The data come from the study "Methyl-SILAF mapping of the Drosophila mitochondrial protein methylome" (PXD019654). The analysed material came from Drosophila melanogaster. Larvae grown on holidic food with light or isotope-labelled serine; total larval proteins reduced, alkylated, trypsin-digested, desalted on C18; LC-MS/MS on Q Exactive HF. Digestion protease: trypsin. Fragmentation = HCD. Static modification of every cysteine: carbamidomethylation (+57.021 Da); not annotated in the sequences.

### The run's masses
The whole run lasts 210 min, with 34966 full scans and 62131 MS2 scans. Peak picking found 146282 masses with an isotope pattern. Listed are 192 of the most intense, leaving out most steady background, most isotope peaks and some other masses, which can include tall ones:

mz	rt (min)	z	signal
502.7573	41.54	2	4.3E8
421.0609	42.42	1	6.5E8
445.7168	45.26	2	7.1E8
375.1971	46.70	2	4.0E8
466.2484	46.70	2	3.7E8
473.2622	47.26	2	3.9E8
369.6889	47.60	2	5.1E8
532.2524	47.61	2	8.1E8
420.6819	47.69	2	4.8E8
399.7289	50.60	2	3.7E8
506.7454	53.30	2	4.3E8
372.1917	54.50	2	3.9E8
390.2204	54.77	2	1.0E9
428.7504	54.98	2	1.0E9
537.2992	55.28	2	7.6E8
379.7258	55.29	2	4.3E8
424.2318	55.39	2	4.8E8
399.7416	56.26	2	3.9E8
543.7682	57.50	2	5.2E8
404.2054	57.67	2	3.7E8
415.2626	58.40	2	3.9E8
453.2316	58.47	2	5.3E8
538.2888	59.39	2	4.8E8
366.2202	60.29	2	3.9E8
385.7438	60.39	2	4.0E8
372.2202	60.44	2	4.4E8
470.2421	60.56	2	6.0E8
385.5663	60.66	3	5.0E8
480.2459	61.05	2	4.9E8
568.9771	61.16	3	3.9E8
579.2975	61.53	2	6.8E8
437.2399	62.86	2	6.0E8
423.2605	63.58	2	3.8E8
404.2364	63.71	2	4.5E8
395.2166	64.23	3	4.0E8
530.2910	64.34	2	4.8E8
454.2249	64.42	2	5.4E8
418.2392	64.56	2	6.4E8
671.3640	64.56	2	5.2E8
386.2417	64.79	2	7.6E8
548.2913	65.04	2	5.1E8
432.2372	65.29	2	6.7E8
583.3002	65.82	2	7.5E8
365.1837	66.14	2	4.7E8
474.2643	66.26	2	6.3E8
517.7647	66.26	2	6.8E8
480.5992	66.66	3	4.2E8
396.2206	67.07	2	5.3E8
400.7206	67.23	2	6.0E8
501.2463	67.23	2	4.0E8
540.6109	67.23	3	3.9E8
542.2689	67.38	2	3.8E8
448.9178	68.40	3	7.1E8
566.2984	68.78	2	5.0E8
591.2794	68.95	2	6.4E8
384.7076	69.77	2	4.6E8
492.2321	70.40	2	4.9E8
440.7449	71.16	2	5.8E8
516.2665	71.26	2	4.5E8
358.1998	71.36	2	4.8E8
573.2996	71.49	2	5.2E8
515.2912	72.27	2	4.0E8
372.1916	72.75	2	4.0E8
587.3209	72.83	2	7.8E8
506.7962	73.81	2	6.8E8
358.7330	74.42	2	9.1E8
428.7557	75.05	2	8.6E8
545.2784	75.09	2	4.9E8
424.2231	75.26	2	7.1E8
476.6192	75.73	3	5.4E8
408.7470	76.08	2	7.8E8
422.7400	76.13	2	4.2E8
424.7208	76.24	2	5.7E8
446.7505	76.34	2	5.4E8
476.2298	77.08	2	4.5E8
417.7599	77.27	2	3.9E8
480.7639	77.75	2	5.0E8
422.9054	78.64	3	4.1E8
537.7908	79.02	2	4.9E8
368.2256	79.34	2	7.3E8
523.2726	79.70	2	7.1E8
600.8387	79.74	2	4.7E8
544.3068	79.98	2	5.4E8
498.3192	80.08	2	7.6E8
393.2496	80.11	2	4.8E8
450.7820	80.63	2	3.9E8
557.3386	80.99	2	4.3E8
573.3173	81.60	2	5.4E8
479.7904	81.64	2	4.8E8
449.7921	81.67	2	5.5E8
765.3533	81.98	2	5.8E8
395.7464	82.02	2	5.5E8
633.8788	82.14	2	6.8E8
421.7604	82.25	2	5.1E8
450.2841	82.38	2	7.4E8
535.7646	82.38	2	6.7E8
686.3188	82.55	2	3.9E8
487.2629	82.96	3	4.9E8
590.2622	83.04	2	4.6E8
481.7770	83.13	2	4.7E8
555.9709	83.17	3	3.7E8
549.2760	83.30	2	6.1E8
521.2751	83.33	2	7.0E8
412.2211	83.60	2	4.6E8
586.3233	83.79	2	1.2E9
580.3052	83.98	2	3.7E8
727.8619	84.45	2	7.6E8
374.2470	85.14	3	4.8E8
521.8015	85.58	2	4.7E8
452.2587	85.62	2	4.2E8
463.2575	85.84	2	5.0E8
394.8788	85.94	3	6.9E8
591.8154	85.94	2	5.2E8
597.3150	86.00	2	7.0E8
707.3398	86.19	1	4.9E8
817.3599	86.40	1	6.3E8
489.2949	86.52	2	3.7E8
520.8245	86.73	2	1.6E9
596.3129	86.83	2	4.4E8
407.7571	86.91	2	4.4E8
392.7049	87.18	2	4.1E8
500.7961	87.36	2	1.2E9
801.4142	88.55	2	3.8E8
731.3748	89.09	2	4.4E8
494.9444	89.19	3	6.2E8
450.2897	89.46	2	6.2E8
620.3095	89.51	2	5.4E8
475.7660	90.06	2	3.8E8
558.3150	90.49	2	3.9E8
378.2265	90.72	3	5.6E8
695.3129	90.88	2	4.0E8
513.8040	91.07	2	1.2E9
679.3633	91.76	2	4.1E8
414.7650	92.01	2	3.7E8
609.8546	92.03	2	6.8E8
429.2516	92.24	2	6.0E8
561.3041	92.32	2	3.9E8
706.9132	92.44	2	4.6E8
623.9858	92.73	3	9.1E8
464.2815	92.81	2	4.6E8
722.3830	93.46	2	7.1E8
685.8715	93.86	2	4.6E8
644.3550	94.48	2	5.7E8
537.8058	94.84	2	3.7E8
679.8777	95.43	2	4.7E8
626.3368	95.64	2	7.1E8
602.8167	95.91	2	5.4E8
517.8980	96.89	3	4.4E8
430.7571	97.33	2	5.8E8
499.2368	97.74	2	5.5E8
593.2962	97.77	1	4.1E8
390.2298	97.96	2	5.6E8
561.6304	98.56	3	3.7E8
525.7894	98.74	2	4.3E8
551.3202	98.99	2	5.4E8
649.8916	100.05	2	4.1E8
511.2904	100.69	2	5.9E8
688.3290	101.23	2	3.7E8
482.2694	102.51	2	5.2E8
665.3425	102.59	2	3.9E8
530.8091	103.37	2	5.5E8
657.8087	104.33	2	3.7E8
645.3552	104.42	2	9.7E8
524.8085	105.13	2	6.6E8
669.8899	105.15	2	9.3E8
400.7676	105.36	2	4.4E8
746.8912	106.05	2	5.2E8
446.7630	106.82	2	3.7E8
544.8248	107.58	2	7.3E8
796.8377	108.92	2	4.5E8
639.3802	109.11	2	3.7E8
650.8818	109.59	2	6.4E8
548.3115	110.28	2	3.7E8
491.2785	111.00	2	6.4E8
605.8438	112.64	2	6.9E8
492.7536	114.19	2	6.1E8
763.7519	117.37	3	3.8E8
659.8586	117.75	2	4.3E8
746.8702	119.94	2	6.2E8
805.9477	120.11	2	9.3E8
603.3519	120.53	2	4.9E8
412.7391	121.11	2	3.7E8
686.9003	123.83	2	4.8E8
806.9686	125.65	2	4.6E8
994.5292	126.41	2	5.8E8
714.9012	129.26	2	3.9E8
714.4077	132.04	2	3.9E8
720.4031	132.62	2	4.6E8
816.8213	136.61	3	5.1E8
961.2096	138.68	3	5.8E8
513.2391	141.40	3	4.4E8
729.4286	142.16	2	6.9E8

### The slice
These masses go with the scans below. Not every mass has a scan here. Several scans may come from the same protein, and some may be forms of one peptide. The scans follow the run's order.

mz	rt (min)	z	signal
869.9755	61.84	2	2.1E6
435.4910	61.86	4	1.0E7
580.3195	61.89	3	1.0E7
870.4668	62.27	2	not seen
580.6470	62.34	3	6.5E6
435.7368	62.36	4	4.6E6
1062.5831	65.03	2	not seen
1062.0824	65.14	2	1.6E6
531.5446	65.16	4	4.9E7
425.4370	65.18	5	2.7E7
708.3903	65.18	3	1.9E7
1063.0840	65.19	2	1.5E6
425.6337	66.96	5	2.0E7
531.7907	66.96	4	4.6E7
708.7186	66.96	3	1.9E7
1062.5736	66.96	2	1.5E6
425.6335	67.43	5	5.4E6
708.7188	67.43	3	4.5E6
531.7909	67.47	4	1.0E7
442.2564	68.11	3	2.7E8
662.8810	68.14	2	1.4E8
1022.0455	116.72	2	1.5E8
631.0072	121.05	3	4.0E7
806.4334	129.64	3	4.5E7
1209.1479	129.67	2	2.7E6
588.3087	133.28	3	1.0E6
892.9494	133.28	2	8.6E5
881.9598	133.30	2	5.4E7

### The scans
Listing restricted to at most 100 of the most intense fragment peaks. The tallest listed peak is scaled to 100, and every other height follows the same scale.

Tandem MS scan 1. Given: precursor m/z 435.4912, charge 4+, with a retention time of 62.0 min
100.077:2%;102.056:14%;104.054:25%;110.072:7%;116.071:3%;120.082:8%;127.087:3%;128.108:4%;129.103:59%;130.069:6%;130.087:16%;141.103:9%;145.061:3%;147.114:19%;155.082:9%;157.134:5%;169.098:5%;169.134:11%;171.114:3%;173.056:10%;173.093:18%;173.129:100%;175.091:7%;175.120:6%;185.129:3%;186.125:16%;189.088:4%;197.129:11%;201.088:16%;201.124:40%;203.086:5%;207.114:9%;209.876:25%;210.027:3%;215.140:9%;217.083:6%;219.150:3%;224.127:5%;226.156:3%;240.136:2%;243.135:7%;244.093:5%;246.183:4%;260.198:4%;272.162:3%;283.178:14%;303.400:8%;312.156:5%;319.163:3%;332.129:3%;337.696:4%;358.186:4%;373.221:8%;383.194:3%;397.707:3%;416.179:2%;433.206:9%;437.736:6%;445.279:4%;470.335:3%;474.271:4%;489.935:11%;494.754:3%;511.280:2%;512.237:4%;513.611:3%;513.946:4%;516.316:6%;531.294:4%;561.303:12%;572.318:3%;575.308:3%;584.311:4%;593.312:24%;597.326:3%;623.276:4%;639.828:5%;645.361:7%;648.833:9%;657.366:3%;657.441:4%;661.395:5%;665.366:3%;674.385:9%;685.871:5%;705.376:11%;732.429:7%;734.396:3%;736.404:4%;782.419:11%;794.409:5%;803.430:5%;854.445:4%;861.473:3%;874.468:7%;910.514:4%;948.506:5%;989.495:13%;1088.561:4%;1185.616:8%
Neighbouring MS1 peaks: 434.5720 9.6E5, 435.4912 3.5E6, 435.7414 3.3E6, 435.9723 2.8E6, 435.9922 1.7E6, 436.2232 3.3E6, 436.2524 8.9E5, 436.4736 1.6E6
Potential peptides:
- SLAPGKPVDAEIKNGDK | 99%
What each peak is: [(173.129, "a2"), (129.103, "y1-H2O"), (201.124, "b2"), (593.312, "y11(2+)"), (147.114, "y1"), (173.093, "AE-CO internal"), (186.125, "GK internal"), (201.088, "AE internal"), (130.087, "y1-NH3"), (283.178, "PGK internal"), (102.056, "immonium E"), (989.495, "y9"), (561.303, "y5"), (489.935, "y14(3+)"), (169.134, "PV-CO internal"), (197.129, "PV internal"), (155.082, "PG internal"), (215.140, "EI-CO internal"), (141.103, "AP-CO internal"), (674.385, "y6"), (433.206, "y4"), (1185.616, "y11"), (874.468, "y8"), (645.361, "b13-NH3(2+)"), (243.135, "EI internal"), (437.736, "y8(2+)"), (312.156, "PVD internal"), (157.134, "LA-CO internal"), (169.098, "AP internal"), (803.430, "y7"), (685.871, "y13(2+)"), (474.271, "b14(3+)"), (1088.561, "y10"), (337.696, "y6(2+)"), (584.311, "y11-H2O(2+)"), (512.237, "PVDAE internal"), (513.946, "y15(3+) isotope"), (272.162, "b3"), (657.366, "y12(2+)"), (734.396, "y14(2+)"), (513.611, "y15(3+)"), (185.129, "LA internal"), (319.163, "y3"), (127.087, "PG-CO internal"), (383.194, "PVDA internal"), (226.156, "KP internal"), (416.179, "y4-NH3")]
Probable second peptide in the scan: DGAISEASDAKLK, charge 3, m/z 435.56; its peaks: b2 173.056, b3 244.093, y2 260.198, y6 661.395, y7 732.429, y8 861.473, y9 948.506

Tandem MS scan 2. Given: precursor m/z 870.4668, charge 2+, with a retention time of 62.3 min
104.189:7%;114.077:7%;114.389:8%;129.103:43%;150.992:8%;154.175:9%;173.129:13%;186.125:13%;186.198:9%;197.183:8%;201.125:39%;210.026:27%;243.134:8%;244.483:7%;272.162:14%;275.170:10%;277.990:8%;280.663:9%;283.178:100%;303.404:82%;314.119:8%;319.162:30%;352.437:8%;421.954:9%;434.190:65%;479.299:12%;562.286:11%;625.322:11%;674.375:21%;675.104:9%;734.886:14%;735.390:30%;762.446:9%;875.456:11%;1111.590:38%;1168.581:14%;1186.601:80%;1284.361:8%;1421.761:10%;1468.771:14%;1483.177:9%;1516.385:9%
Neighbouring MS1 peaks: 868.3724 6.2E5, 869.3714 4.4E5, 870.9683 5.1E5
Against scan 1, the neutral mass is about 0.98 Da heavier. The peaks in common include that scan's b2, b3 and y3. Shifted by that mass, divided by the ion's charge: scan 1's y4 to 434.190, y5 to 562.286, y8 to 875.456, y11 to 1186.601, y14(2+) to 734.886.
Potential peptides:
- SLAPGKPVDAEIKN(+0.98)GDK | 90%
What each peak is: [(283.178, "PGK internal"), (1186.601, "y11"), (434.190, "y4"), (129.103, "y1-H2O"), (201.125, "b2"), (319.162, "y3"), (1468.771, "y14"), (734.886, "y14(2+)"), (1168.581, "y11-H2O"), (272.162, "b3"), (173.129, "a2"), (479.299, "PGKPV internal"), (562.286, "y5"), (625.322, "PVDAEI internal"), (875.456, "y8"), (1421.761, "b14")]

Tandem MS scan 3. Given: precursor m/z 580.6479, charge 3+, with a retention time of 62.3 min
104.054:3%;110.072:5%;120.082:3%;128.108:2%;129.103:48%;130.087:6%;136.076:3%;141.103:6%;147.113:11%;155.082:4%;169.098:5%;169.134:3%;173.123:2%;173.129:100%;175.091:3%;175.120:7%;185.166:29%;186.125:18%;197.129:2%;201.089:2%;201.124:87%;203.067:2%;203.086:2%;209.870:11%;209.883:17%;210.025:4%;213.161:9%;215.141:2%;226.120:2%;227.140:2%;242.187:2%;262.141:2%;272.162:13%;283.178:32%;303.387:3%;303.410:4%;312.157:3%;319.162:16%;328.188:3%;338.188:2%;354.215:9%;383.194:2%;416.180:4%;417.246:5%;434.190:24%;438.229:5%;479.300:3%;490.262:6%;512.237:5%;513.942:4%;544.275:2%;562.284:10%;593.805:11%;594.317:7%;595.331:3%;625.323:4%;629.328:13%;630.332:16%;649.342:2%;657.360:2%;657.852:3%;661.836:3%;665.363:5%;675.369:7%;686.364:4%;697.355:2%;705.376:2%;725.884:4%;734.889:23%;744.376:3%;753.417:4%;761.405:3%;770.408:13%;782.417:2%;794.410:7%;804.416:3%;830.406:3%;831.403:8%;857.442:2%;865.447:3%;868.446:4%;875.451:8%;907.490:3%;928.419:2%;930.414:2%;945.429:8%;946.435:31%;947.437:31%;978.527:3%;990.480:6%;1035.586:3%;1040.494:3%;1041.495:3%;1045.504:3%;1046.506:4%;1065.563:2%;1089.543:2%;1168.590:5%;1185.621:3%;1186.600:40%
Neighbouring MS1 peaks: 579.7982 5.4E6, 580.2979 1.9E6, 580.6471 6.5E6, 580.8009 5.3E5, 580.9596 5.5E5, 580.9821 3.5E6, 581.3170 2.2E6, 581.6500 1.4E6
Same neutral mass as scan 2, in a different charge state and at about the same time. Recurring here: that scan's b2, b3, y3, y4, y5, y8, y11 and y14(2+).
Potential peptides:
- SLAPGKPVDAEIKN(+0.98)GDK | 99%
What each peak is: [(173.129, "a2"), (201.124, "b2"), (129.103, "y1-H2O"), (1186.600, "y11"), (283.178, "PGK internal"), (434.190, "y4"), (734.889, "y14(2+)"), (186.125, "GK internal"), (319.162, "y3"), (272.162, "b3"), (770.408, "y15(2+)"), (147.113, "y1"), (593.805, "y11(2+)"), (562.284, "y5"), (354.215, "APGK internal"), (875.451, "y8"), (675.369, "y6"), (490.262, "y14(3+)"), (990.480, "y9"), (130.087, "y1-NH3"), (141.103, "AP-CO internal"), (512.237, "PVDAE internal"), (1168.590, "y11-H2O"), (169.098, "AP internal"), (438.229, "y8(2+)"), (625.323, "PVDAEI internal"), (513.942, "y15(3+)"), (155.082, "PG internal"), (686.364, "y13(2+)"), (725.884, "y14-H2O(2+)"), (416.180, "y4-H2O"), (761.405, "y15-H2O(2+)"), (657.852, "y12(2+)"), (312.157, "PVD internal"), (169.134, "PV-CO internal"), (479.300, "PGKPV internal"), (804.416, "y7"), (262.141, "y2"), (544.275, "y5-H2O"), (226.120, "APG internal"), (649.342, "y12-NH3(2+)"), (338.188, "y6(2+)"), (1089.543, "y10"), (242.187, "IK internal"), (1065.563, "b11"), (197.129, "PV internal"), (201.089, "AE internal"), (383.194, "PVDA internal"), (857.442, "y8-H2O"), (657.360, "y6-H2O")]

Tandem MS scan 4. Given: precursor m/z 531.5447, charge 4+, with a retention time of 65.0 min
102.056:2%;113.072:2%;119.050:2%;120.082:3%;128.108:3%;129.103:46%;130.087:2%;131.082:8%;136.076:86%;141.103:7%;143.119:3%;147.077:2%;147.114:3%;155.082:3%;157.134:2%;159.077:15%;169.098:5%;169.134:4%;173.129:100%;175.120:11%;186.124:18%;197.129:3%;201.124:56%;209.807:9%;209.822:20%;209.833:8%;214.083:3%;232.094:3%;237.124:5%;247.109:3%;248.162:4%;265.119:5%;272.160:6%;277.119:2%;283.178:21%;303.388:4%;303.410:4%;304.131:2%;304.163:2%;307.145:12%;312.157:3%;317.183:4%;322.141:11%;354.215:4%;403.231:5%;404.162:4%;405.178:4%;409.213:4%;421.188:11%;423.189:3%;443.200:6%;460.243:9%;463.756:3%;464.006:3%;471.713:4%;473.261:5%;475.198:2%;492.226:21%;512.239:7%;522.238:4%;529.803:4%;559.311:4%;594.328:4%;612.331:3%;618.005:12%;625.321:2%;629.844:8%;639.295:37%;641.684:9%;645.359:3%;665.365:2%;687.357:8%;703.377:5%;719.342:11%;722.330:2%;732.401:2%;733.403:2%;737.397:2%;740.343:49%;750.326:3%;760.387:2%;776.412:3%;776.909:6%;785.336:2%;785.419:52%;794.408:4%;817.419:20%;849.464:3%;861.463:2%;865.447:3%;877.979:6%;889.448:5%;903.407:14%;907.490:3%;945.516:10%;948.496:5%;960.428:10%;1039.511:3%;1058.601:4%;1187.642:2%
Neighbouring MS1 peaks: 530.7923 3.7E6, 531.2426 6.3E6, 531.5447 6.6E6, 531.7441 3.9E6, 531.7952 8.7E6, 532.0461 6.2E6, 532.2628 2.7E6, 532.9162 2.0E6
Relative to scan 1, the neutral mass is about 384.21 Da heavier. Shared peaks include that scan's b2 and b3. Moved by the same mass, divided by the ion's charge: scan 1's y3 to 703.377 (y6 here), y4 to 817.419 (y7 here), y5 to 945.516 (y8 here), y6 to 1058.601 (y9 here), y6(2+) to 529.803 (y9(2+) here).
Potential peptides:
- SLAPGKPVDAEIKNGDKVER | 99%
What each peak is: [(173.129, "a2"), (201.124, "b2"), (785.419, "y14(2+)"), (283.178, "PGK internal"), (817.419, "y7"), (618.005, "y17(3+)"), (175.120, "y1"), (945.516, "y8"), (641.684, "y18(3+)"), (629.844, "y11(2+)"), (687.357, "y12(2+)"), (512.239, "PVDAE internal"), (272.160, "b3"), (877.979, "y16(2+)"), (776.909, "y14-NH3(2+)"), (403.231, "y3"), (703.377, "y6"), (473.261, "y8(2+)"), (529.803, "y9(2+)"), (594.328, "y10(2+)"), (409.213, "y7(2+)"), (1058.601, "y9"), (354.215, "APGK internal"), (312.157, "PVD internal"), (463.756, "y17(4+)"), (849.464, "y15(2+)"), (464.006, "y17(4+) isotope"), (776.412, "y14-H2O(2+)"), (645.359, "b13-NH3(2+)"), (304.163, "y2"), (625.321, "PVDAEI internal"), (1187.642, "y10"), (102.056, "immonium E")]
Probable second peptide in the scan: SSGICVPDTK, charge 2, m/z 532.26; its peaks: y1 147.114, b3 232.094, y2 248.162, y4 460.243, y5 559.311, y6 719.342, y8 889.448

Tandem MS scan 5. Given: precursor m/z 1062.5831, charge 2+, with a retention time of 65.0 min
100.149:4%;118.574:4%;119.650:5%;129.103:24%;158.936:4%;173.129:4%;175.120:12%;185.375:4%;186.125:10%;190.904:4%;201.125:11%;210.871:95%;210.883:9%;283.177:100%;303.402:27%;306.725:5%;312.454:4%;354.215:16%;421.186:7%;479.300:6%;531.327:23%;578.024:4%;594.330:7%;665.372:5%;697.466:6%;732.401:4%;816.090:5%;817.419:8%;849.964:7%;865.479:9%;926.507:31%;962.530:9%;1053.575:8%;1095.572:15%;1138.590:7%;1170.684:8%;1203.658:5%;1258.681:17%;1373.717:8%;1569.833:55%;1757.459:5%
Potential peptides:
- SLAPGKPVDAEIKNGDKVER with an M+1 precursor | 90%
What each peak is: [(283.177, "PGK internal"), (1569.833, "y14"), (926.507, "y17(2+)"), (531.327, "y4"), (1258.681, "y11"), (354.215, "APGK internal"), (175.120, "y1"), (201.125, "b2"), (865.479, "b9"), (1053.575, "p-NH3(2+)"), (817.419, "y7"), (1373.717, "y12"), (594.330, "y10(2+)"), (479.300, "PGKPV internal"), (173.129, "a2")]

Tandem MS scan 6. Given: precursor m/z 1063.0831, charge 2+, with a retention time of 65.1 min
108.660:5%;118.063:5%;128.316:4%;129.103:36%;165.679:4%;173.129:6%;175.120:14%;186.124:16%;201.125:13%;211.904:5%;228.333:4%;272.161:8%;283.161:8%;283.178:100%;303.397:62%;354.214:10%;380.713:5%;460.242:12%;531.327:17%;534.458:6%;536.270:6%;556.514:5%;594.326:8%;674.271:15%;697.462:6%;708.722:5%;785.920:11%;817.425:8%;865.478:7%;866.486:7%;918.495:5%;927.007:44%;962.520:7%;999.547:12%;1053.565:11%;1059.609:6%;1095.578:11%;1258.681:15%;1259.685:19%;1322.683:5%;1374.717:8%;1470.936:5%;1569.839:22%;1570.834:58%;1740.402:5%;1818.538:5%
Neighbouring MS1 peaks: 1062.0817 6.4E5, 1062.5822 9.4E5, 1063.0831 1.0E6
Potential peptides:
- SLAPGKPVDAEIKNGDKVER with an M+2 precursor | 65%
- SLAPGKPVDAEIKN(+0.98)GDKVER with an M+1 precursor | 25%
Deamidation and a 13C precursor both add about 1 Da.
What each peak is for the leading candidate: [(283.178, "PGK internal"), (1570.834, "y14 isotope"), (1569.839, "y14"), (1259.685, "y11 isotope"), (531.327, "y4"), (1258.681, "y11"), (175.120, "y1"), (201.125, "b2"), (1053.565, "p-NH3(2+)"), (354.214, "APGK internal"), (272.161, "b3"), (817.425, "y7"), (594.326, "y10(2+)"), (866.486, "b9 isotope"), (865.478, "b9"), (173.129, "a2")]

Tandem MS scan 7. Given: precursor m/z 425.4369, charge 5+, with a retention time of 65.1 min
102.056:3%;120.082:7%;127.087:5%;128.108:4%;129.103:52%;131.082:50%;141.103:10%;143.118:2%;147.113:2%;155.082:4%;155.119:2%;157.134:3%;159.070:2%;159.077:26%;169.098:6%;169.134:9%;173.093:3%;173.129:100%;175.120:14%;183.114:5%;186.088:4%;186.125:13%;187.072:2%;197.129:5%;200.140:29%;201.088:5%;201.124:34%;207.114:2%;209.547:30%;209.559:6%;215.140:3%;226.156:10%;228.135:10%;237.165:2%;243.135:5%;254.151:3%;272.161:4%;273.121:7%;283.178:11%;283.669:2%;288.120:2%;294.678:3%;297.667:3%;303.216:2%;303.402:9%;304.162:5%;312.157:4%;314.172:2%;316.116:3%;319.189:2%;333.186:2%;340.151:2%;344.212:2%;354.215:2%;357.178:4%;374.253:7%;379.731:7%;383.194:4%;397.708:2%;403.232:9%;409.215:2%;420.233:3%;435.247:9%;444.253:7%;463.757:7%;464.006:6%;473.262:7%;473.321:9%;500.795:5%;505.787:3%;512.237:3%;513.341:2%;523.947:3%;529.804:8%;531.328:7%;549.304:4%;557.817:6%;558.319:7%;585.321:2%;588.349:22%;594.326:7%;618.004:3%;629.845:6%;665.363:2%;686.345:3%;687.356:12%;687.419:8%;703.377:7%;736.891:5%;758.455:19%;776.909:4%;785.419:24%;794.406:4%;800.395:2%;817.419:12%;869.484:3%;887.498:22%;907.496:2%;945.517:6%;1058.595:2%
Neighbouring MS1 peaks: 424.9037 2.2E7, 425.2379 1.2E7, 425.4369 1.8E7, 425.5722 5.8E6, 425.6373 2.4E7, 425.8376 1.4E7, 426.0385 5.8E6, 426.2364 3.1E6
The same neutral mass as scan 4, at another charge and at about the same time. The peaks in common include scan 4's y8(2+), y9, y9(2+), y10(2+), y11(2+), y12(2+), y14(2+) and y17(3+).
Potential peptides:
- SLAPGKPVDAEIKNGDKVER | 98%
What each peak is: [(173.129, "a2"), (201.124, "b2"), (785.419, "y14(2+)"), (175.120, "y1"), (817.419, "y7"), (687.356, "y12(2+)"), (283.178, "PGK internal"), (403.232, "y3"), (529.804, "y9(2+)"), (594.326, "y10(2+)"), (473.262, "y8(2+)"), (531.328, "y4"), (703.377, "y6"), (629.845, "y11(2+)"), (945.517, "y8"), (304.162, "y2"), (183.114, "b2-H2O"), (736.891, "y13(2+)"), (312.157, "PVD internal"), (272.161, "b3"), (383.194, "PVDA internal"), (776.909, "y14-NH3(2+)"), (254.151, "b3-H2O"), (523.947, "y14(3+)"), (512.237, "PVDAE internal"), (686.345, "y6-NH3"), (316.116, "DAE internal"), (102.056, "immonium E"), (420.233, "y11(3+)"), (618.004, "y17(3+)"), (409.215, "y7(2+)"), (314.172, "AEI internal"), (585.321, "y10-H2O(2+)"), (800.395, "y7-NH3"), (1058.595, "y9"), (354.215, "APGK internal")]

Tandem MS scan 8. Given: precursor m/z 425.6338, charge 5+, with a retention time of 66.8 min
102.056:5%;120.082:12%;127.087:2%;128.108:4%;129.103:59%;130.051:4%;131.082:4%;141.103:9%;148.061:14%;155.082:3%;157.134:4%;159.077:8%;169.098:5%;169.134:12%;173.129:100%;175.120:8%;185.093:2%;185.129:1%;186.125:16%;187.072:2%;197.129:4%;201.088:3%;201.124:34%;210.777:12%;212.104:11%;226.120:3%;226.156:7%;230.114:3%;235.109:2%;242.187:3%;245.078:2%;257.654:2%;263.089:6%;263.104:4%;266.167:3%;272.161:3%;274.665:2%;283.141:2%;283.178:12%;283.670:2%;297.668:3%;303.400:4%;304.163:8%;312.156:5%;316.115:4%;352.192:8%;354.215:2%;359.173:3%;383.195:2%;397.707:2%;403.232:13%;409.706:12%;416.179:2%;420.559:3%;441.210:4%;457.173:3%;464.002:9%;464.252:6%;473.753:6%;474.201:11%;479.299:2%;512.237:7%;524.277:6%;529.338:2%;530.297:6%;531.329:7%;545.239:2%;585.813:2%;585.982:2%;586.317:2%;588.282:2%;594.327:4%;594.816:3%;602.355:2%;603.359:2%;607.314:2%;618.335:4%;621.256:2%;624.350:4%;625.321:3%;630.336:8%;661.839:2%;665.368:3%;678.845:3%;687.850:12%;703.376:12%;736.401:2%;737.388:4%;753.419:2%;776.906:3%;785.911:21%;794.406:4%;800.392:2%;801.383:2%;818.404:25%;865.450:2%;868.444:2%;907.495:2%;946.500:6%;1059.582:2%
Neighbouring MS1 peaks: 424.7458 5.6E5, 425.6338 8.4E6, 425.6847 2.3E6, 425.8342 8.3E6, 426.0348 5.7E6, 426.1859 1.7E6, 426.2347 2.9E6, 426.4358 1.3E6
Relative to scan 4, this peptide measures about 0.98 Da heavier. Shared peaks include scan 4's b2, b3, y1, y2, y3 and y6. Moved by the same mass, divided by the ion's charge: scan 4's y7 to 818.404, y7(2+) to 409.706, y8 to 946.500, y8(2+) to 473.753, y9 to 1059.582.
Potential peptides:
- SLAPGKPVDAEIKN(+0.98)GDKVER | 99%
What each peak is: [(173.129, "a2"), (201.124, "b2"), (818.404, "y7"), (785.911, "y14(2+)"), (186.125, "GK internal"), (403.232, "y3"), (703.376, "y6"), (409.706, "y7(2+)"), (283.178, "PGK internal"), (687.850, "y12(2+)"), (169.134, "PV-CO internal"), (141.103, "AP-CO internal"), (159.077, "DA-CO internal"), (352.192, "y6(2+)"), (304.163, "y2"), (175.120, "y1"), (630.336, "y11(2+)"), (531.329, "y4"), (512.237, "PVDAE internal"), (226.156, "KP internal"), (473.753, "y8(2+)"), (524.277, "y14(3+)"), (946.500, "y8"), (530.297, "y9(2+)"), (312.156, "PVD internal"), (102.056, "immonium E"), (169.098, "AP internal"), (316.115, "DAE internal"), (157.134, "LA-CO internal"), (197.129, "PV internal"), (737.388, "y13(2+)"), (594.327, "PGKPVD internal"), (618.335, "y17(3+)"), (155.082, "PG internal"), (272.161, "b3"), (420.559, "y11(3+)"), (266.167, "y4(2+)"), (625.321, "PVDAEI internal"), (242.187, "IK internal"), (594.816, "y10(2+)"), (678.845, "y12-H2O(2+)"), (201.088, "AE internal"), (226.120, "APG internal"), (776.906, "y14-H2O(2+)"), (383.195, "PVDA internal"), (586.317, "y16(3+) isotope"), (1059.582, "y9"), (354.215, "APGK internal"), (585.813, "y10-H2O(2+)"), (187.072, "DA internal"), (585.982, "y16(3+)"), (257.654, "y4-NH3(2+)"), (800.392, "y7-H2O"), (416.179, "KN(+0.98)GD internal"), (479.299, "PGKPV internal"), (127.087, "PG-CO internal"), (801.383, "y7-NH3"), (185.129, "LA internal")]

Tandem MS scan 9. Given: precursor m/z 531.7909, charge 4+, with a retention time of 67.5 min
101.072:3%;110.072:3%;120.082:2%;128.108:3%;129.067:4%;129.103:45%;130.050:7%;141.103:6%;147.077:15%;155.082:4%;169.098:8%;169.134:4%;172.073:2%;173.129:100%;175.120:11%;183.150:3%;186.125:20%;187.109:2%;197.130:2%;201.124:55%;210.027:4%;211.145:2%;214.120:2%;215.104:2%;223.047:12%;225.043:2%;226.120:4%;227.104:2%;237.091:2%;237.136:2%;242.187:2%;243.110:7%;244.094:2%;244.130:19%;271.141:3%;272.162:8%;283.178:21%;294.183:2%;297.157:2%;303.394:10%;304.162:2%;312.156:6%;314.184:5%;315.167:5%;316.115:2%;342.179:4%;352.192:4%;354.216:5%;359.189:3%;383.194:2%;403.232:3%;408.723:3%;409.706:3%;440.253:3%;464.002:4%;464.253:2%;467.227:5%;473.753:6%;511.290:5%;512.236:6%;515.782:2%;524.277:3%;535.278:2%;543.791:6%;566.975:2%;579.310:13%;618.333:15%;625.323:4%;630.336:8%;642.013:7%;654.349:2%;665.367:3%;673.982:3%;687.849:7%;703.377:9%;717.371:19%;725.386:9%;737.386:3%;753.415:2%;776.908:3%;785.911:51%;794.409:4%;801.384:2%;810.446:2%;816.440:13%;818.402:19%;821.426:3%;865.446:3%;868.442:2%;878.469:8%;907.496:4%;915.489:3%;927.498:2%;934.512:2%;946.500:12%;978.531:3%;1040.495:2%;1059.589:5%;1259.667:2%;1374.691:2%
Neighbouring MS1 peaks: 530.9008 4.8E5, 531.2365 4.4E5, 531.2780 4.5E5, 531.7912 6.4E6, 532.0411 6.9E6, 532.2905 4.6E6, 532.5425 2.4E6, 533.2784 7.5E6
Same neutral mass as scan 8, at another charge. Shared peaks include scan 8's y8(2+), y9, y11(2+), y12(2+), y13(2+), y14(2+), y14(3+) and y17(3+).
Potential peptides:
- SLAPGKPVDAEIKN(+0.98)GDKVER | 99%
What each peak is: [(173.129, "a2"), (201.124, "b2"), (785.911, "y14(2+)"), (283.178, "PGK internal"), (186.125, "GK internal"), (244.130, "KN(+0.98) internal"), (818.402, "y7"), (618.333, "y17(3+)"), (946.500, "y8"), (175.120, "y1"), (703.377, "y6"), (272.162, "b3"), (630.336, "y11(2+)"), (878.469, "y16(2+)"), (169.098, "AP internal"), (687.849, "y12(2+)"), (642.013, "y18(3+)"), (312.156, "PVD internal"), (512.236, "PVDAE internal"), (141.103, "AP-CO internal"), (473.753, "y8(2+)"), (315.167, "y5-NH3(2+)"), (354.216, "APGK internal"), (1059.589, "y9"), (169.134, "PV-CO internal"), (352.192, "y6(2+)"), (226.120, "APG internal"), (464.002, "y17(4+)"), (155.082, "PG internal"), (625.323, "PVDAEI internal"), (776.908, "y14-H2O(2+)"), (409.706, "y7(2+)"), (403.232, "y3"), (737.386, "y13(2+)"), (524.277, "y14(3+)"), (440.253, "KPVD internal"), (215.104, "VD internal"), (1374.691, "y12"), (383.194, "PVDA internal"), (304.162, "y2"), (566.975, "y15(3+)"), (187.109, "VD-CO internal"), (464.253, "y17(4+) isotope"), (242.187, "IK internal"), (1259.667, "y11"), (316.115, "DAE internal"), (801.384, "y7-NH3"), (197.130, "PV internal")]

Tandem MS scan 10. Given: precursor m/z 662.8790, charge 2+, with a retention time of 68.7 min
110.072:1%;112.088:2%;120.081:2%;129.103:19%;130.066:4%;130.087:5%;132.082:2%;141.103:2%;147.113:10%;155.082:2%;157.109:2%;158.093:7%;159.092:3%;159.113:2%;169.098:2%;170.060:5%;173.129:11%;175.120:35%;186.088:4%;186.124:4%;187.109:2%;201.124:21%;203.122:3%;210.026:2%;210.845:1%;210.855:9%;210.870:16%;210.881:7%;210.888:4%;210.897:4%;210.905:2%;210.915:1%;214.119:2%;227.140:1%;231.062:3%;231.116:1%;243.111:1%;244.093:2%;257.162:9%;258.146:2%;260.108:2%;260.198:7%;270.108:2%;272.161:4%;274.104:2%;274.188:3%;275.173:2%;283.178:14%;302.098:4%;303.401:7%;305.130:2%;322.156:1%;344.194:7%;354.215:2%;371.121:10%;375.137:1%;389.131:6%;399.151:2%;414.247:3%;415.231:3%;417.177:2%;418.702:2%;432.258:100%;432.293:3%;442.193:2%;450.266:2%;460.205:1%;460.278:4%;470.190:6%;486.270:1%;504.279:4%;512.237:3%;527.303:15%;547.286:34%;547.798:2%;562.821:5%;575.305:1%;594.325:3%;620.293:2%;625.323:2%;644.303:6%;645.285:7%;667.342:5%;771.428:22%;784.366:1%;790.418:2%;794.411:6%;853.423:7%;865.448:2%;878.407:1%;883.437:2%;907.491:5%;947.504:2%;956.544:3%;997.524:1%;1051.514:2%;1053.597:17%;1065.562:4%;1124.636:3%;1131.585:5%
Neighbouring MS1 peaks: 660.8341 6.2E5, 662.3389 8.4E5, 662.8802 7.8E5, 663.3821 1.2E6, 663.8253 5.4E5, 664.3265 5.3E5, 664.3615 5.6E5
Compared with scan 1, this peptide measures about 414.19 Da lighter. The peaks in common include scan 1's b2, b3 and y1. Shifted by that mass, divided by the ion's charge: scan 1's y6 to 260.198 (y2 here), y8 to 460.278 (y4 here), y9 to 575.305 (y5 here), y11 to 771.428 (y7 here), y12(2+) to 450.266 (y8(2+) here).
Potential peptides:
- SLAPGKPVDAEIK | 99%
What each peak is: [(771.428, "y7"), (201.124, "b2"), (129.103, "y1-H2O"), (1053.597, "y10"), (527.303, "y10(2+)"), (283.178, "PGK internal"), (173.129, "a2"), (147.113, "y1"), (260.198, "y2"), (562.821, "y11(2+)"), (130.087, "y1-NH3"), (460.278, "y4"), (272.161, "b3"), (1065.562, "b11"), (512.237, "PVDAE internal"), (956.544, "y9"), (1124.636, "y11"), (594.325, "PGKPVD internal"), (354.215, "APGK internal"), (625.323, "PVDAEI internal"), (450.266, "y8(2+)"), (575.305, "y5")]

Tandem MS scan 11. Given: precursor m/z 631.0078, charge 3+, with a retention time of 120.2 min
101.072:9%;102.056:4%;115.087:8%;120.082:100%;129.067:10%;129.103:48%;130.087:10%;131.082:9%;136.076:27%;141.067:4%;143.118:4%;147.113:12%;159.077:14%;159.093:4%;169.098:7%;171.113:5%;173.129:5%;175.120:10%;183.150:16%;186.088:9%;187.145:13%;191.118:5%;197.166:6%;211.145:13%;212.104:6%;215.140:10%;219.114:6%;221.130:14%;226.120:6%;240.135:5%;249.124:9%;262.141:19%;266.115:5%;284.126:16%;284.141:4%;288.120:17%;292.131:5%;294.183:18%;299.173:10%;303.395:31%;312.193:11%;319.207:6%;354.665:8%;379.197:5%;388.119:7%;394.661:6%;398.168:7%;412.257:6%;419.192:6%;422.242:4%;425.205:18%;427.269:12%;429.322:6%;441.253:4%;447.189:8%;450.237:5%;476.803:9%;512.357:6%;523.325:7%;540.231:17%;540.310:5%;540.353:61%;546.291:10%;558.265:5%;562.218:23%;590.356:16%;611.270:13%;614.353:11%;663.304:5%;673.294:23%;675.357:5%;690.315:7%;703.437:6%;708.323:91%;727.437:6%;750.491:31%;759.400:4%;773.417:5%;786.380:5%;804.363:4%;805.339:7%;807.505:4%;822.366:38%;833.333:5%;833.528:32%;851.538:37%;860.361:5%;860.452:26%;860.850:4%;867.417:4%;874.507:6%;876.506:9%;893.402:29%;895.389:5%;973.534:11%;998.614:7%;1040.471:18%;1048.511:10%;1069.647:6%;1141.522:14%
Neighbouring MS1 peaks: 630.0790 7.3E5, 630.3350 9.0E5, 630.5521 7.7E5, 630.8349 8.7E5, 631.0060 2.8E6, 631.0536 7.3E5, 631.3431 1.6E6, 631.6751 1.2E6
Potential peptides:
- KQGLLPLTFANPADYDK | 99%
What each peak is: [(120.082, "immonium F"), (708.323, "y6"), (540.353, "b5"), (129.103, "y1-H2O"), (822.366, "y7"), (851.538, "b8"), (833.528, "b8-H2O"), (750.491, "b7"), (893.402, "y8"), (136.076, "immonium Y"), (562.218, "PADYD internal"), (262.141, "y2"), (294.183, "PLT-H2O internal"), (425.205, "y3"), (1040.471, "y9"), (540.231, "y4"), (183.150, "LP-CO internal"), (284.126, "PAD internal"), (221.130, "TF-CO internal"), (1141.522, "y10"), (611.270, "y5"), (187.145, "LT-CO internal"), (211.145, "LP internal"), (147.113, "y1"), (427.269, "b4"), (312.193, "PLT internal"), (130.087, "y1-NH3"), (299.173, "QGL internal"), (215.140, "LT internal"), (101.072, "immonium Q"), (249.124, "TF internal"), (186.088, "QG internal"), (447.189, "PADY internal"), (354.665, "y6(2+)"), (690.315, "y6-H2O"), (169.098, "PA internal"), (998.614, "b9"), (805.339, "y7-NH3"), (398.168, "NPAD internal"), (523.325, "b5-NH3"), (1069.647, "b10"), (412.257, "QGLL internal"), (512.357, "a5"), (212.104, "NP internal"), (219.114, "FA internal"), (319.207, "b6(2+)"), (191.118, "FA-CO internal"), (171.113, "GL internal"), (240.135, "b2-NH3"), (804.363, "y7-H2O"), (143.118, "GL-CO internal")]

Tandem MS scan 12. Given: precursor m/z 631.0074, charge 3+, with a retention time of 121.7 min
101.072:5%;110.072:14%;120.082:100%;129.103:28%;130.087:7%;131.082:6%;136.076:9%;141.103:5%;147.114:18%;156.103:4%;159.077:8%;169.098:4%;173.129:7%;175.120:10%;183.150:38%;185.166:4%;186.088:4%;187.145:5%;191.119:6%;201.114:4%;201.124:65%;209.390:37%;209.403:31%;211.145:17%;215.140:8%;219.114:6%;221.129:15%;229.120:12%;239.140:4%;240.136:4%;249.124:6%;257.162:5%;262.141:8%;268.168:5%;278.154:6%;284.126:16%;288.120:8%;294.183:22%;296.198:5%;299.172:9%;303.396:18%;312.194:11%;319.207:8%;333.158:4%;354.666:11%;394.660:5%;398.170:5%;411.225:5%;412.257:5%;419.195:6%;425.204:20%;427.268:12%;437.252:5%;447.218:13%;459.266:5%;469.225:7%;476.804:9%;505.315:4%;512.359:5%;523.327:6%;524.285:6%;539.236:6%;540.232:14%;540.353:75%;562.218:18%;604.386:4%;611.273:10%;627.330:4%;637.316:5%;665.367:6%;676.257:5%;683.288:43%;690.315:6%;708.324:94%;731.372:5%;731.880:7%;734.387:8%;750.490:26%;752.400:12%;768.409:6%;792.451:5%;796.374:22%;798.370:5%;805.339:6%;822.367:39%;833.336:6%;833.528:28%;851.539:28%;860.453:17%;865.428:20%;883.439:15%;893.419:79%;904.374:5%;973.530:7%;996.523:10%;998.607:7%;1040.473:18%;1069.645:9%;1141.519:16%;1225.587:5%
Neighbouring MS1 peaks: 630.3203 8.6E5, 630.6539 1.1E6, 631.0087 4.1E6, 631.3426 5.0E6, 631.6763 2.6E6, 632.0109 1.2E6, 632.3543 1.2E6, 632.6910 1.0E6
Same precursor as scan 11, but 2 min later. Shared peaks include that scan's y3, y4, y5, y6, y6(2+), y7, y9 and y10.
Potential peptides:
- KQGLLPLTFANPADYDK | 99%
What each peak is: [(120.082, "immonium F"), (708.324, "y6"), (540.353, "b5"), (822.367, "y7"), (183.150, "LP-CO internal"), (851.539, "b8"), (129.103, "y1-H2O"), (833.528, "b8-H2O"), (750.490, "b7"), (294.183, "PLT-H2O internal"), (425.204, "y3"), (1040.473, "y9"), (562.218, "PADYD internal"), (147.114, "y1"), (211.145, "LP internal"), (1141.519, "y10"), (284.126, "PAD internal"), (221.129, "TF-CO internal"), (540.232, "y4"), (427.268, "b4"), (354.666, "y6(2+)"), (312.194, "PLT internal"), (611.273, "y5"), (136.076, "immonium Y"), (299.172, "QGL internal"), (1069.645, "b10"), (262.141, "y2"), (319.207, "b6(2+)"), (215.140, "LT internal"), (998.607, "b9"), (130.087, "y1-NH3"), (219.114, "FA internal"), (523.327, "b5-NH3"), (249.124, "TF internal"), (191.119, "FA-CO internal"), (805.339, "y7-NH3"), (690.315, "y6-H2O"), (512.359, "a5"), (141.103, "PA-CO internal"), (412.257, "QGLL internal"), (187.145, "LT-CO internal"), (257.162, "b2"), (101.072, "immonium Q"), (398.170, "NPAD internal"), (459.266, "PLTF internal"), (240.136, "b2-NH3"), (186.088, "QG internal"), (333.158, "FAN internal"), (169.098, "PA internal")]
Probable second peptide in the scan: DISLVHSMIPLGSCTMK, charge 3, m/z 630.32; its peaks: b2 229.120, y2 278.154, y4 539.236, b6 665.367, y6 683.288, b7 752.400, y7 796.374, b8 883.439, b9 996.523

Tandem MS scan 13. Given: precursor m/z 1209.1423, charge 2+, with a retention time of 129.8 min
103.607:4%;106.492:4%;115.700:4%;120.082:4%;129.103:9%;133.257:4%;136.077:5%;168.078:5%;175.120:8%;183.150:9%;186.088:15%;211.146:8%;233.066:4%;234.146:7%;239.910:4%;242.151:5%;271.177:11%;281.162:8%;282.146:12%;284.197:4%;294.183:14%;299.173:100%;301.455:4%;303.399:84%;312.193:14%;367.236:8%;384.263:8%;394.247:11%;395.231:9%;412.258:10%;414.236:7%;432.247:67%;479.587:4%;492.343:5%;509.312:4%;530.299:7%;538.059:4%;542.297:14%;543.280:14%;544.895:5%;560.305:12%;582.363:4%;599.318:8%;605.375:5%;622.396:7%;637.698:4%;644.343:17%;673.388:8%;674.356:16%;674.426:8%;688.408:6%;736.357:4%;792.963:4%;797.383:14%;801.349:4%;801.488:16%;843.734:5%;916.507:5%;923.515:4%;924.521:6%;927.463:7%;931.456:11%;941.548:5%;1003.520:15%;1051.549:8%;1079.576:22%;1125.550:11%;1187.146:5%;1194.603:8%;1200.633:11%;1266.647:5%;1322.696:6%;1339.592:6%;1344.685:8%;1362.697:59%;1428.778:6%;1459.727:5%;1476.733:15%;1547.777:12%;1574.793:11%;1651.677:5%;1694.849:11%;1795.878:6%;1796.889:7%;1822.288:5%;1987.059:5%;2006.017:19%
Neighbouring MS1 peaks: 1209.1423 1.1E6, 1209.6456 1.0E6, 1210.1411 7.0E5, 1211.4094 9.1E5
Potential peptides:
- QGLLPLTFANPADYDKIQPTSK | 99%
What each peak is: [(299.173, "b3"), (432.247, "y4"), (1362.697, "y12"), (1079.576, "y9"), (2006.017, "y18"), (644.343, "PLTFAN internal"), (801.488, "y7"), (1476.733, "y13"), (1003.520, "y18(2+)"), (186.088, "b2"), (312.193, "PLT internal"), (542.297, "y5-H2O"), (294.183, "PLT-H2O internal"), (543.280, "y5-NH3"), (560.305, "y5"), (1547.777, "y14"), (282.146, "b3-NH3"), (394.247, "b4-H2O"), (1694.849, "y15"), (1200.633, "p-NH3(2+)"), (271.177, "a3"), (412.258, "b4"), (183.150, "LP-CO internal"), (395.231, "b4-NH3"), (129.103, "y1-H2O"), (1194.603, "y10"), (1051.549, "y19-NH3(2+)"), (281.162, "b3-H2O"), (211.146, "LP internal"), (673.388, "y6"), (384.263, "a4"), (1344.685, "y12-H2O"), (1796.889, "y16 isotope"), (414.236, "y4-H2O"), (530.299, "PLTFA internal"), (622.396, "b6"), (234.146, "y2"), (924.521, "b9-NH3"), (1795.878, "y16"), (168.078, "b2-H2O"), (605.375, "b6-NH3"), (136.077, "immonium Y"), (941.548, "b9"), (1459.727, "y13-NH3"), (242.151, "IQ internal"), (916.507, "y8"), (509.312, "b5"), (120.082, "immonium F"), (284.197, "GLL internal")]

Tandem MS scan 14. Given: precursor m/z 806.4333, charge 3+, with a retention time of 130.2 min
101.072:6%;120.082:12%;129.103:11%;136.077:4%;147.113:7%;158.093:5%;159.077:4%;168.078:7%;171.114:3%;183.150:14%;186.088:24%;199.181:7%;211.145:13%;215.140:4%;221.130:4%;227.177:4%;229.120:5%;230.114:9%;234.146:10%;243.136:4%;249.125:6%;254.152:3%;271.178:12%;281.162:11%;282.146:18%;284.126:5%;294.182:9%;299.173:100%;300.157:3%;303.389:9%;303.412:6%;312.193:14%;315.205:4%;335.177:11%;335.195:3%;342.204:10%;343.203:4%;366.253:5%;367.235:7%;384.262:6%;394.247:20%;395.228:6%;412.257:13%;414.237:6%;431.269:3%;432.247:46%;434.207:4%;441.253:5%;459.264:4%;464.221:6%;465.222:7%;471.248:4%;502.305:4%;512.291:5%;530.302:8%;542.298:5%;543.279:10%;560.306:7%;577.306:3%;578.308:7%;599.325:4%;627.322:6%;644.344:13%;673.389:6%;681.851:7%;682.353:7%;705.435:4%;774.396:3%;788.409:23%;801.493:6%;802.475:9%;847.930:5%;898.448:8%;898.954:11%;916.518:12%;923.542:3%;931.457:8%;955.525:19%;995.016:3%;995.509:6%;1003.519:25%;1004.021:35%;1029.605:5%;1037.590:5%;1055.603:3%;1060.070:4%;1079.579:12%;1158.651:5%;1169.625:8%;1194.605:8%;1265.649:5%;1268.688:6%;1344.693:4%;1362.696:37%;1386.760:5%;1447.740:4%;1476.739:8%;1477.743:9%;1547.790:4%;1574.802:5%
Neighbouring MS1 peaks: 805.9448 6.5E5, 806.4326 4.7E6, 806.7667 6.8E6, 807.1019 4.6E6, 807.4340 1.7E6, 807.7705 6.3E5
The same neutral mass as scan 13, at another charge and at about the same time. Recurring here: that scan's y7, y8, y9, y10, y12, y13, y14 and y18(2+).
Potential peptides:
- QGLLPLTFANPADYDKIQPTSK | 99%
What each peak is: [(299.173, "b3"), (432.247, "y4"), (1362.696, "y12"), (1004.021, "y18(2+) isotope"), (1003.519, "y18(2+)"), (186.088, "b2"), (394.247, "b4-H2O"), (282.146, "b3-NH3"), (183.150, "LP-CO internal"), (312.193, "PLT internal"), (412.257, "b4"), (211.145, "LP internal"), (644.344, "PLTFAN internal"), (120.082, "immonium F"), (271.178, "a3"), (1079.579, "y9"), (916.518, "y8"), (129.103, "y1-H2O"), (281.162, "b3-H2O"), (898.954, "y16(2+) isotope"), (543.279, "y5-NH3"), (234.146, "y2"), (294.182, "PLT-H2O internal"), (1477.743, "y13 isotope"), (1194.605, "y10"), (898.448, "y16(2+)"), (1476.739, "y13"), (530.302, "PLTFA internal"), (168.078, "b2-H2O"), (560.306, "y5"), (682.353, "y12(2+) isotope"), (199.181, "LL-CO internal"), (147.113, "y1"), (681.851, "y12(2+)"), (384.262, "a4"), (801.493, "y7"), (673.389, "y6"), (414.237, "y4-H2O"), (101.072, "a1"), (395.228, "b4-NH3"), (249.125, "TF internal"), (1265.649, "y11"), (1037.590, "b10-H2O"), (542.298, "y5-H2O"), (158.093, "a2"), (284.126, "PAD internal"), (847.930, "y15(2+)"), (459.264, "PLTF internal"), (1547.790, "y14"), (705.435, "b7-H2O"), (1344.693, "y12-H2O"), (136.077, "immonium Y"), (1060.070, "y19(2+)"), (434.207, "TFAN internal"), (215.140, "LT internal"), (227.177, "LL internal"), (221.130, "TF-CO internal"), (774.396, "y14(2+)"), (335.195, "y3"), (171.114, "GL internal"), (923.542, "b9-H2O")]

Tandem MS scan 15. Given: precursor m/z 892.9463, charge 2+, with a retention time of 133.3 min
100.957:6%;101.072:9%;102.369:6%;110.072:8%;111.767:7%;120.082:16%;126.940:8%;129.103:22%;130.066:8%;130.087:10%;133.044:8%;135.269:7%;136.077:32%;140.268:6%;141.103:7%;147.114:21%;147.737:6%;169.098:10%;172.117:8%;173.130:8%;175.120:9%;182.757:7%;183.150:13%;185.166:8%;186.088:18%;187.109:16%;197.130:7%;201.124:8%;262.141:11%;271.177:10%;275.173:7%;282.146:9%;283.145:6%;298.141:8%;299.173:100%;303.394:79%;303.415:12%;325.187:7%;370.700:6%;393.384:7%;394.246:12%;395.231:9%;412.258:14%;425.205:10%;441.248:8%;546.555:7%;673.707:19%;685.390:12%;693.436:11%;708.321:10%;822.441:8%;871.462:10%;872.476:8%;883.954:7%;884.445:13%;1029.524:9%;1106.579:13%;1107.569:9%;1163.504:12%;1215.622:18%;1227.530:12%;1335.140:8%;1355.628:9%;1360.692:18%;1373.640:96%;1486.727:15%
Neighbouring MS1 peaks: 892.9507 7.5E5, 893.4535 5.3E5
Potential peptides:
- QGLLPLTFANPADYDK + a sodium ion in place of a proton (+21.982 Da) (site open) | 40%
What each peak is: [(299.173, "b3"), (1373.640, "y12"), (136.077, "immonium Y"), (129.103, "y1-H2O"), (147.114, "y1"), (1360.692, "b13"), (186.088, "b2"), (120.082, "immonium F"), (1486.727, "y13"), (412.258, "b4"), (394.246, "b4-H2O"), (1163.504, "y10"), (262.141, "y2"), (271.177, "a3"), (169.098, "PA internal"), (425.205, "y3"), (130.087, "y1-NH3"), (282.146, "b3-NH3"), (101.072, "a1"), (395.231, "b4-NH3"), (1355.628, "y12-H2O"), (141.103, "PA-CO internal")]

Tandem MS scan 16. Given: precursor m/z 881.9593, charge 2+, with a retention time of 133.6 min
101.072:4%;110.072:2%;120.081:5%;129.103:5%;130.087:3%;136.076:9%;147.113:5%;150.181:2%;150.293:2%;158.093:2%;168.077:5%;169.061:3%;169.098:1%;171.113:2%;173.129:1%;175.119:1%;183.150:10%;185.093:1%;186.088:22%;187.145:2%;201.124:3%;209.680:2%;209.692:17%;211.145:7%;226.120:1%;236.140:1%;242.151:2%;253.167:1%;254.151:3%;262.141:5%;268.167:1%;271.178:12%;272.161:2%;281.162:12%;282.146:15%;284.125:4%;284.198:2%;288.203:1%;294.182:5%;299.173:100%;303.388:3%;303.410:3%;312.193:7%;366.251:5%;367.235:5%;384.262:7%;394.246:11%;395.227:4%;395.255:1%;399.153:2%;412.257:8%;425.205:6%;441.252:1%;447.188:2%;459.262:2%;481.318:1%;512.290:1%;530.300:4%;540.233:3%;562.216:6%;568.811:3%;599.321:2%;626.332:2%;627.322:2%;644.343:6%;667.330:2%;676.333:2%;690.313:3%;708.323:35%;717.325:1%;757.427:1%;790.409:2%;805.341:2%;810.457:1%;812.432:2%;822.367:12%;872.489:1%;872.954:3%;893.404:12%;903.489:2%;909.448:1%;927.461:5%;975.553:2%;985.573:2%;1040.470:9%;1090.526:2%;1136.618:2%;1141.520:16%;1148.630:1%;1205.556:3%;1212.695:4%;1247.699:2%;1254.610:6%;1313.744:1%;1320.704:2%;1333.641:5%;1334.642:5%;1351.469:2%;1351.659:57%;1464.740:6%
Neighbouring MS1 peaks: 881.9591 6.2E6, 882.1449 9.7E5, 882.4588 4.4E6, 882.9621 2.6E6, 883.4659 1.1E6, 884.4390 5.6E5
Compared with scan 12, the neutral mass is about 128.10 Da lighter. The peaks in common include scan 12's y1, y2, y3, y4, y6, y7, y9 and y10. Moved by the same mass: that scan's b4 to 299.173 (b3 here), b5 to 412.257 (b4 here).
Potential peptides:
- QGLLPLTFANPADYDK | 99%
What each peak is: [(299.173, "b3"), (1351.659, "y12"), (708.323, "y6"), (186.088, "b2"), (1141.520, "y10"), (282.146, "b3-NH3"), (822.367, "y7"), (271.178, "a3"), (281.162, "b3-H2O"), (893.404, "y8"), (394.246, "b4-H2O"), (183.150, "LP-CO internal"), (1040.470, "y9"), (136.076, "immonium Y"), (412.257, "b4"), (384.262, "a4"), (312.193, "PLT internal"), (211.145, "LP internal"), (425.205, "y3"), (1254.610, "y11"), (1464.740, "y13"), (562.216, "PADYD internal"), (644.343, "PLTFAN internal"), (168.077, "b2-H2O"), (294.182, "PLT-H2O internal"), (1334.642, "y12-NH3"), (147.113, "y1"), (1333.641, "y12-H2O"), (262.141, "y2"), (129.103, "y1-H2O"), (120.081, "immonium F"), (284.125, "PAD internal"), (101.072, "a1"), (395.227, "b4-NH3"), (530.300, "PLTFA internal"), (690.313, "y6-H2O"), (540.233, "y4"), (872.954, "p-H2O(2+)"), (130.087, "y1-NH3"), (169.061, "b2-NH3"), (676.333, "y12(2+)"), (171.113, "GL internal"), (158.093, "a2"), (284.198, "GLL internal"), (667.330, "y12-H2O(2+)"), (805.341, "y7-NH3"), (459.262, "PLTF internal"), (447.188, "PADY internal"), (1320.704, "b13-H2O"), (169.098, "PA internal")]

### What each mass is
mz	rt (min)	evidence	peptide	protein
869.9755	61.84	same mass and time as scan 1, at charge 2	SLAPGKPVDAEIKNGDK	mAcon1
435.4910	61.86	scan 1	SLAPGKPVDAEIKNGDK	mAcon1
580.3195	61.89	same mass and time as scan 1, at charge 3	SLAPGKPVDAEIKNGDK	mAcon1
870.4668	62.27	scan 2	SLAPGKPVDAEIKN(+0.98)GDK	mAcon1
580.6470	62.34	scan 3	SLAPGKPVDAEIKN(+0.98)GDK	mAcon1
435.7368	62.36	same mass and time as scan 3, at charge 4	SLAPGKPVDAEIKN(+0.98)GDK	mAcon1
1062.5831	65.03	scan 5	SLAPGKPVDAEIKNGDKVER with an M+1 precursor	mAcon1
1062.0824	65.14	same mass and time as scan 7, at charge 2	SLAPGKPVDAEIKNGDKVER	mAcon1
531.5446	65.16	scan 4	SLAPGKPVDAEIKNGDKVER	mAcon1
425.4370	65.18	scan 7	SLAPGKPVDAEIKNGDKVER	mAcon1
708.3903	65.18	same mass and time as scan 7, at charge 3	SLAPGKPVDAEIKNGDKVER	mAcon1
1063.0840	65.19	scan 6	SLAPGKPVDAEIKNGDKVER with an M+2 precursor (uncertain)	mAcon1
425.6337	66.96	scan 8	SLAPGKPVDAEIKN(+0.98)GDKVER	mAcon1
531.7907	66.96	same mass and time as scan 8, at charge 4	SLAPGKPVDAEIKN(+0.98)GDKVER	mAcon1
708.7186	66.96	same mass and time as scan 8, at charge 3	SLAPGKPVDAEIKN(+0.98)GDKVER	mAcon1
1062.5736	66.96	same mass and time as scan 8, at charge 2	SLAPGKPVDAEIKN(+0.98)GDKVER	mAcon1
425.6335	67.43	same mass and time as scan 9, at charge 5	SLAPGKPVDAEIKN(+0.98)GDKVER	mAcon1
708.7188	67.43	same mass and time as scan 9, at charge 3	SLAPGKPVDAEIKN(+0.98)GDKVER	mAcon1
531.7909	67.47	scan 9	SLAPGKPVDAEIKN(+0.98)GDKVER	mAcon1
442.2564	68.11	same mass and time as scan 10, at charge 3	SLAPGKPVDAEIK	mAcon1
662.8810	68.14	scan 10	SLAPGKPVDAEIK	mAcon1
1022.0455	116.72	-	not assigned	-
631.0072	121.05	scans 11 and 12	KQGLLPLTFANPADYDK	mAcon1
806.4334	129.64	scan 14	QGLLPLTFANPADYDKIQPTSK	mAcon1
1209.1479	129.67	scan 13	QGLLPLTFANPADYDKIQPTSK	mAcon1
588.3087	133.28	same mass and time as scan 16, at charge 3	QGLLPLTFANPADYDK	mAcon1
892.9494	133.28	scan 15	QGLLPLTFANPADYDK with a sodium ion in place of a proton (+21.982 Da); the site is not settled (only a guess)	mAcon1, if the peptide is right
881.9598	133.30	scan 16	QGLLPLTFANPADYDK	mAcon1

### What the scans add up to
- Scans 1, 2, 3, 4, 5, 6, 7, 8, 9, 10, 11, 12, 13, 14 and 16: 6 peptides of Aconitate hydratase, mitochondrial (mAcon1, Q9VIE8). These scans cover residues 709-731 and 739-758 of its 787 residues. Scan 15 may belong here too.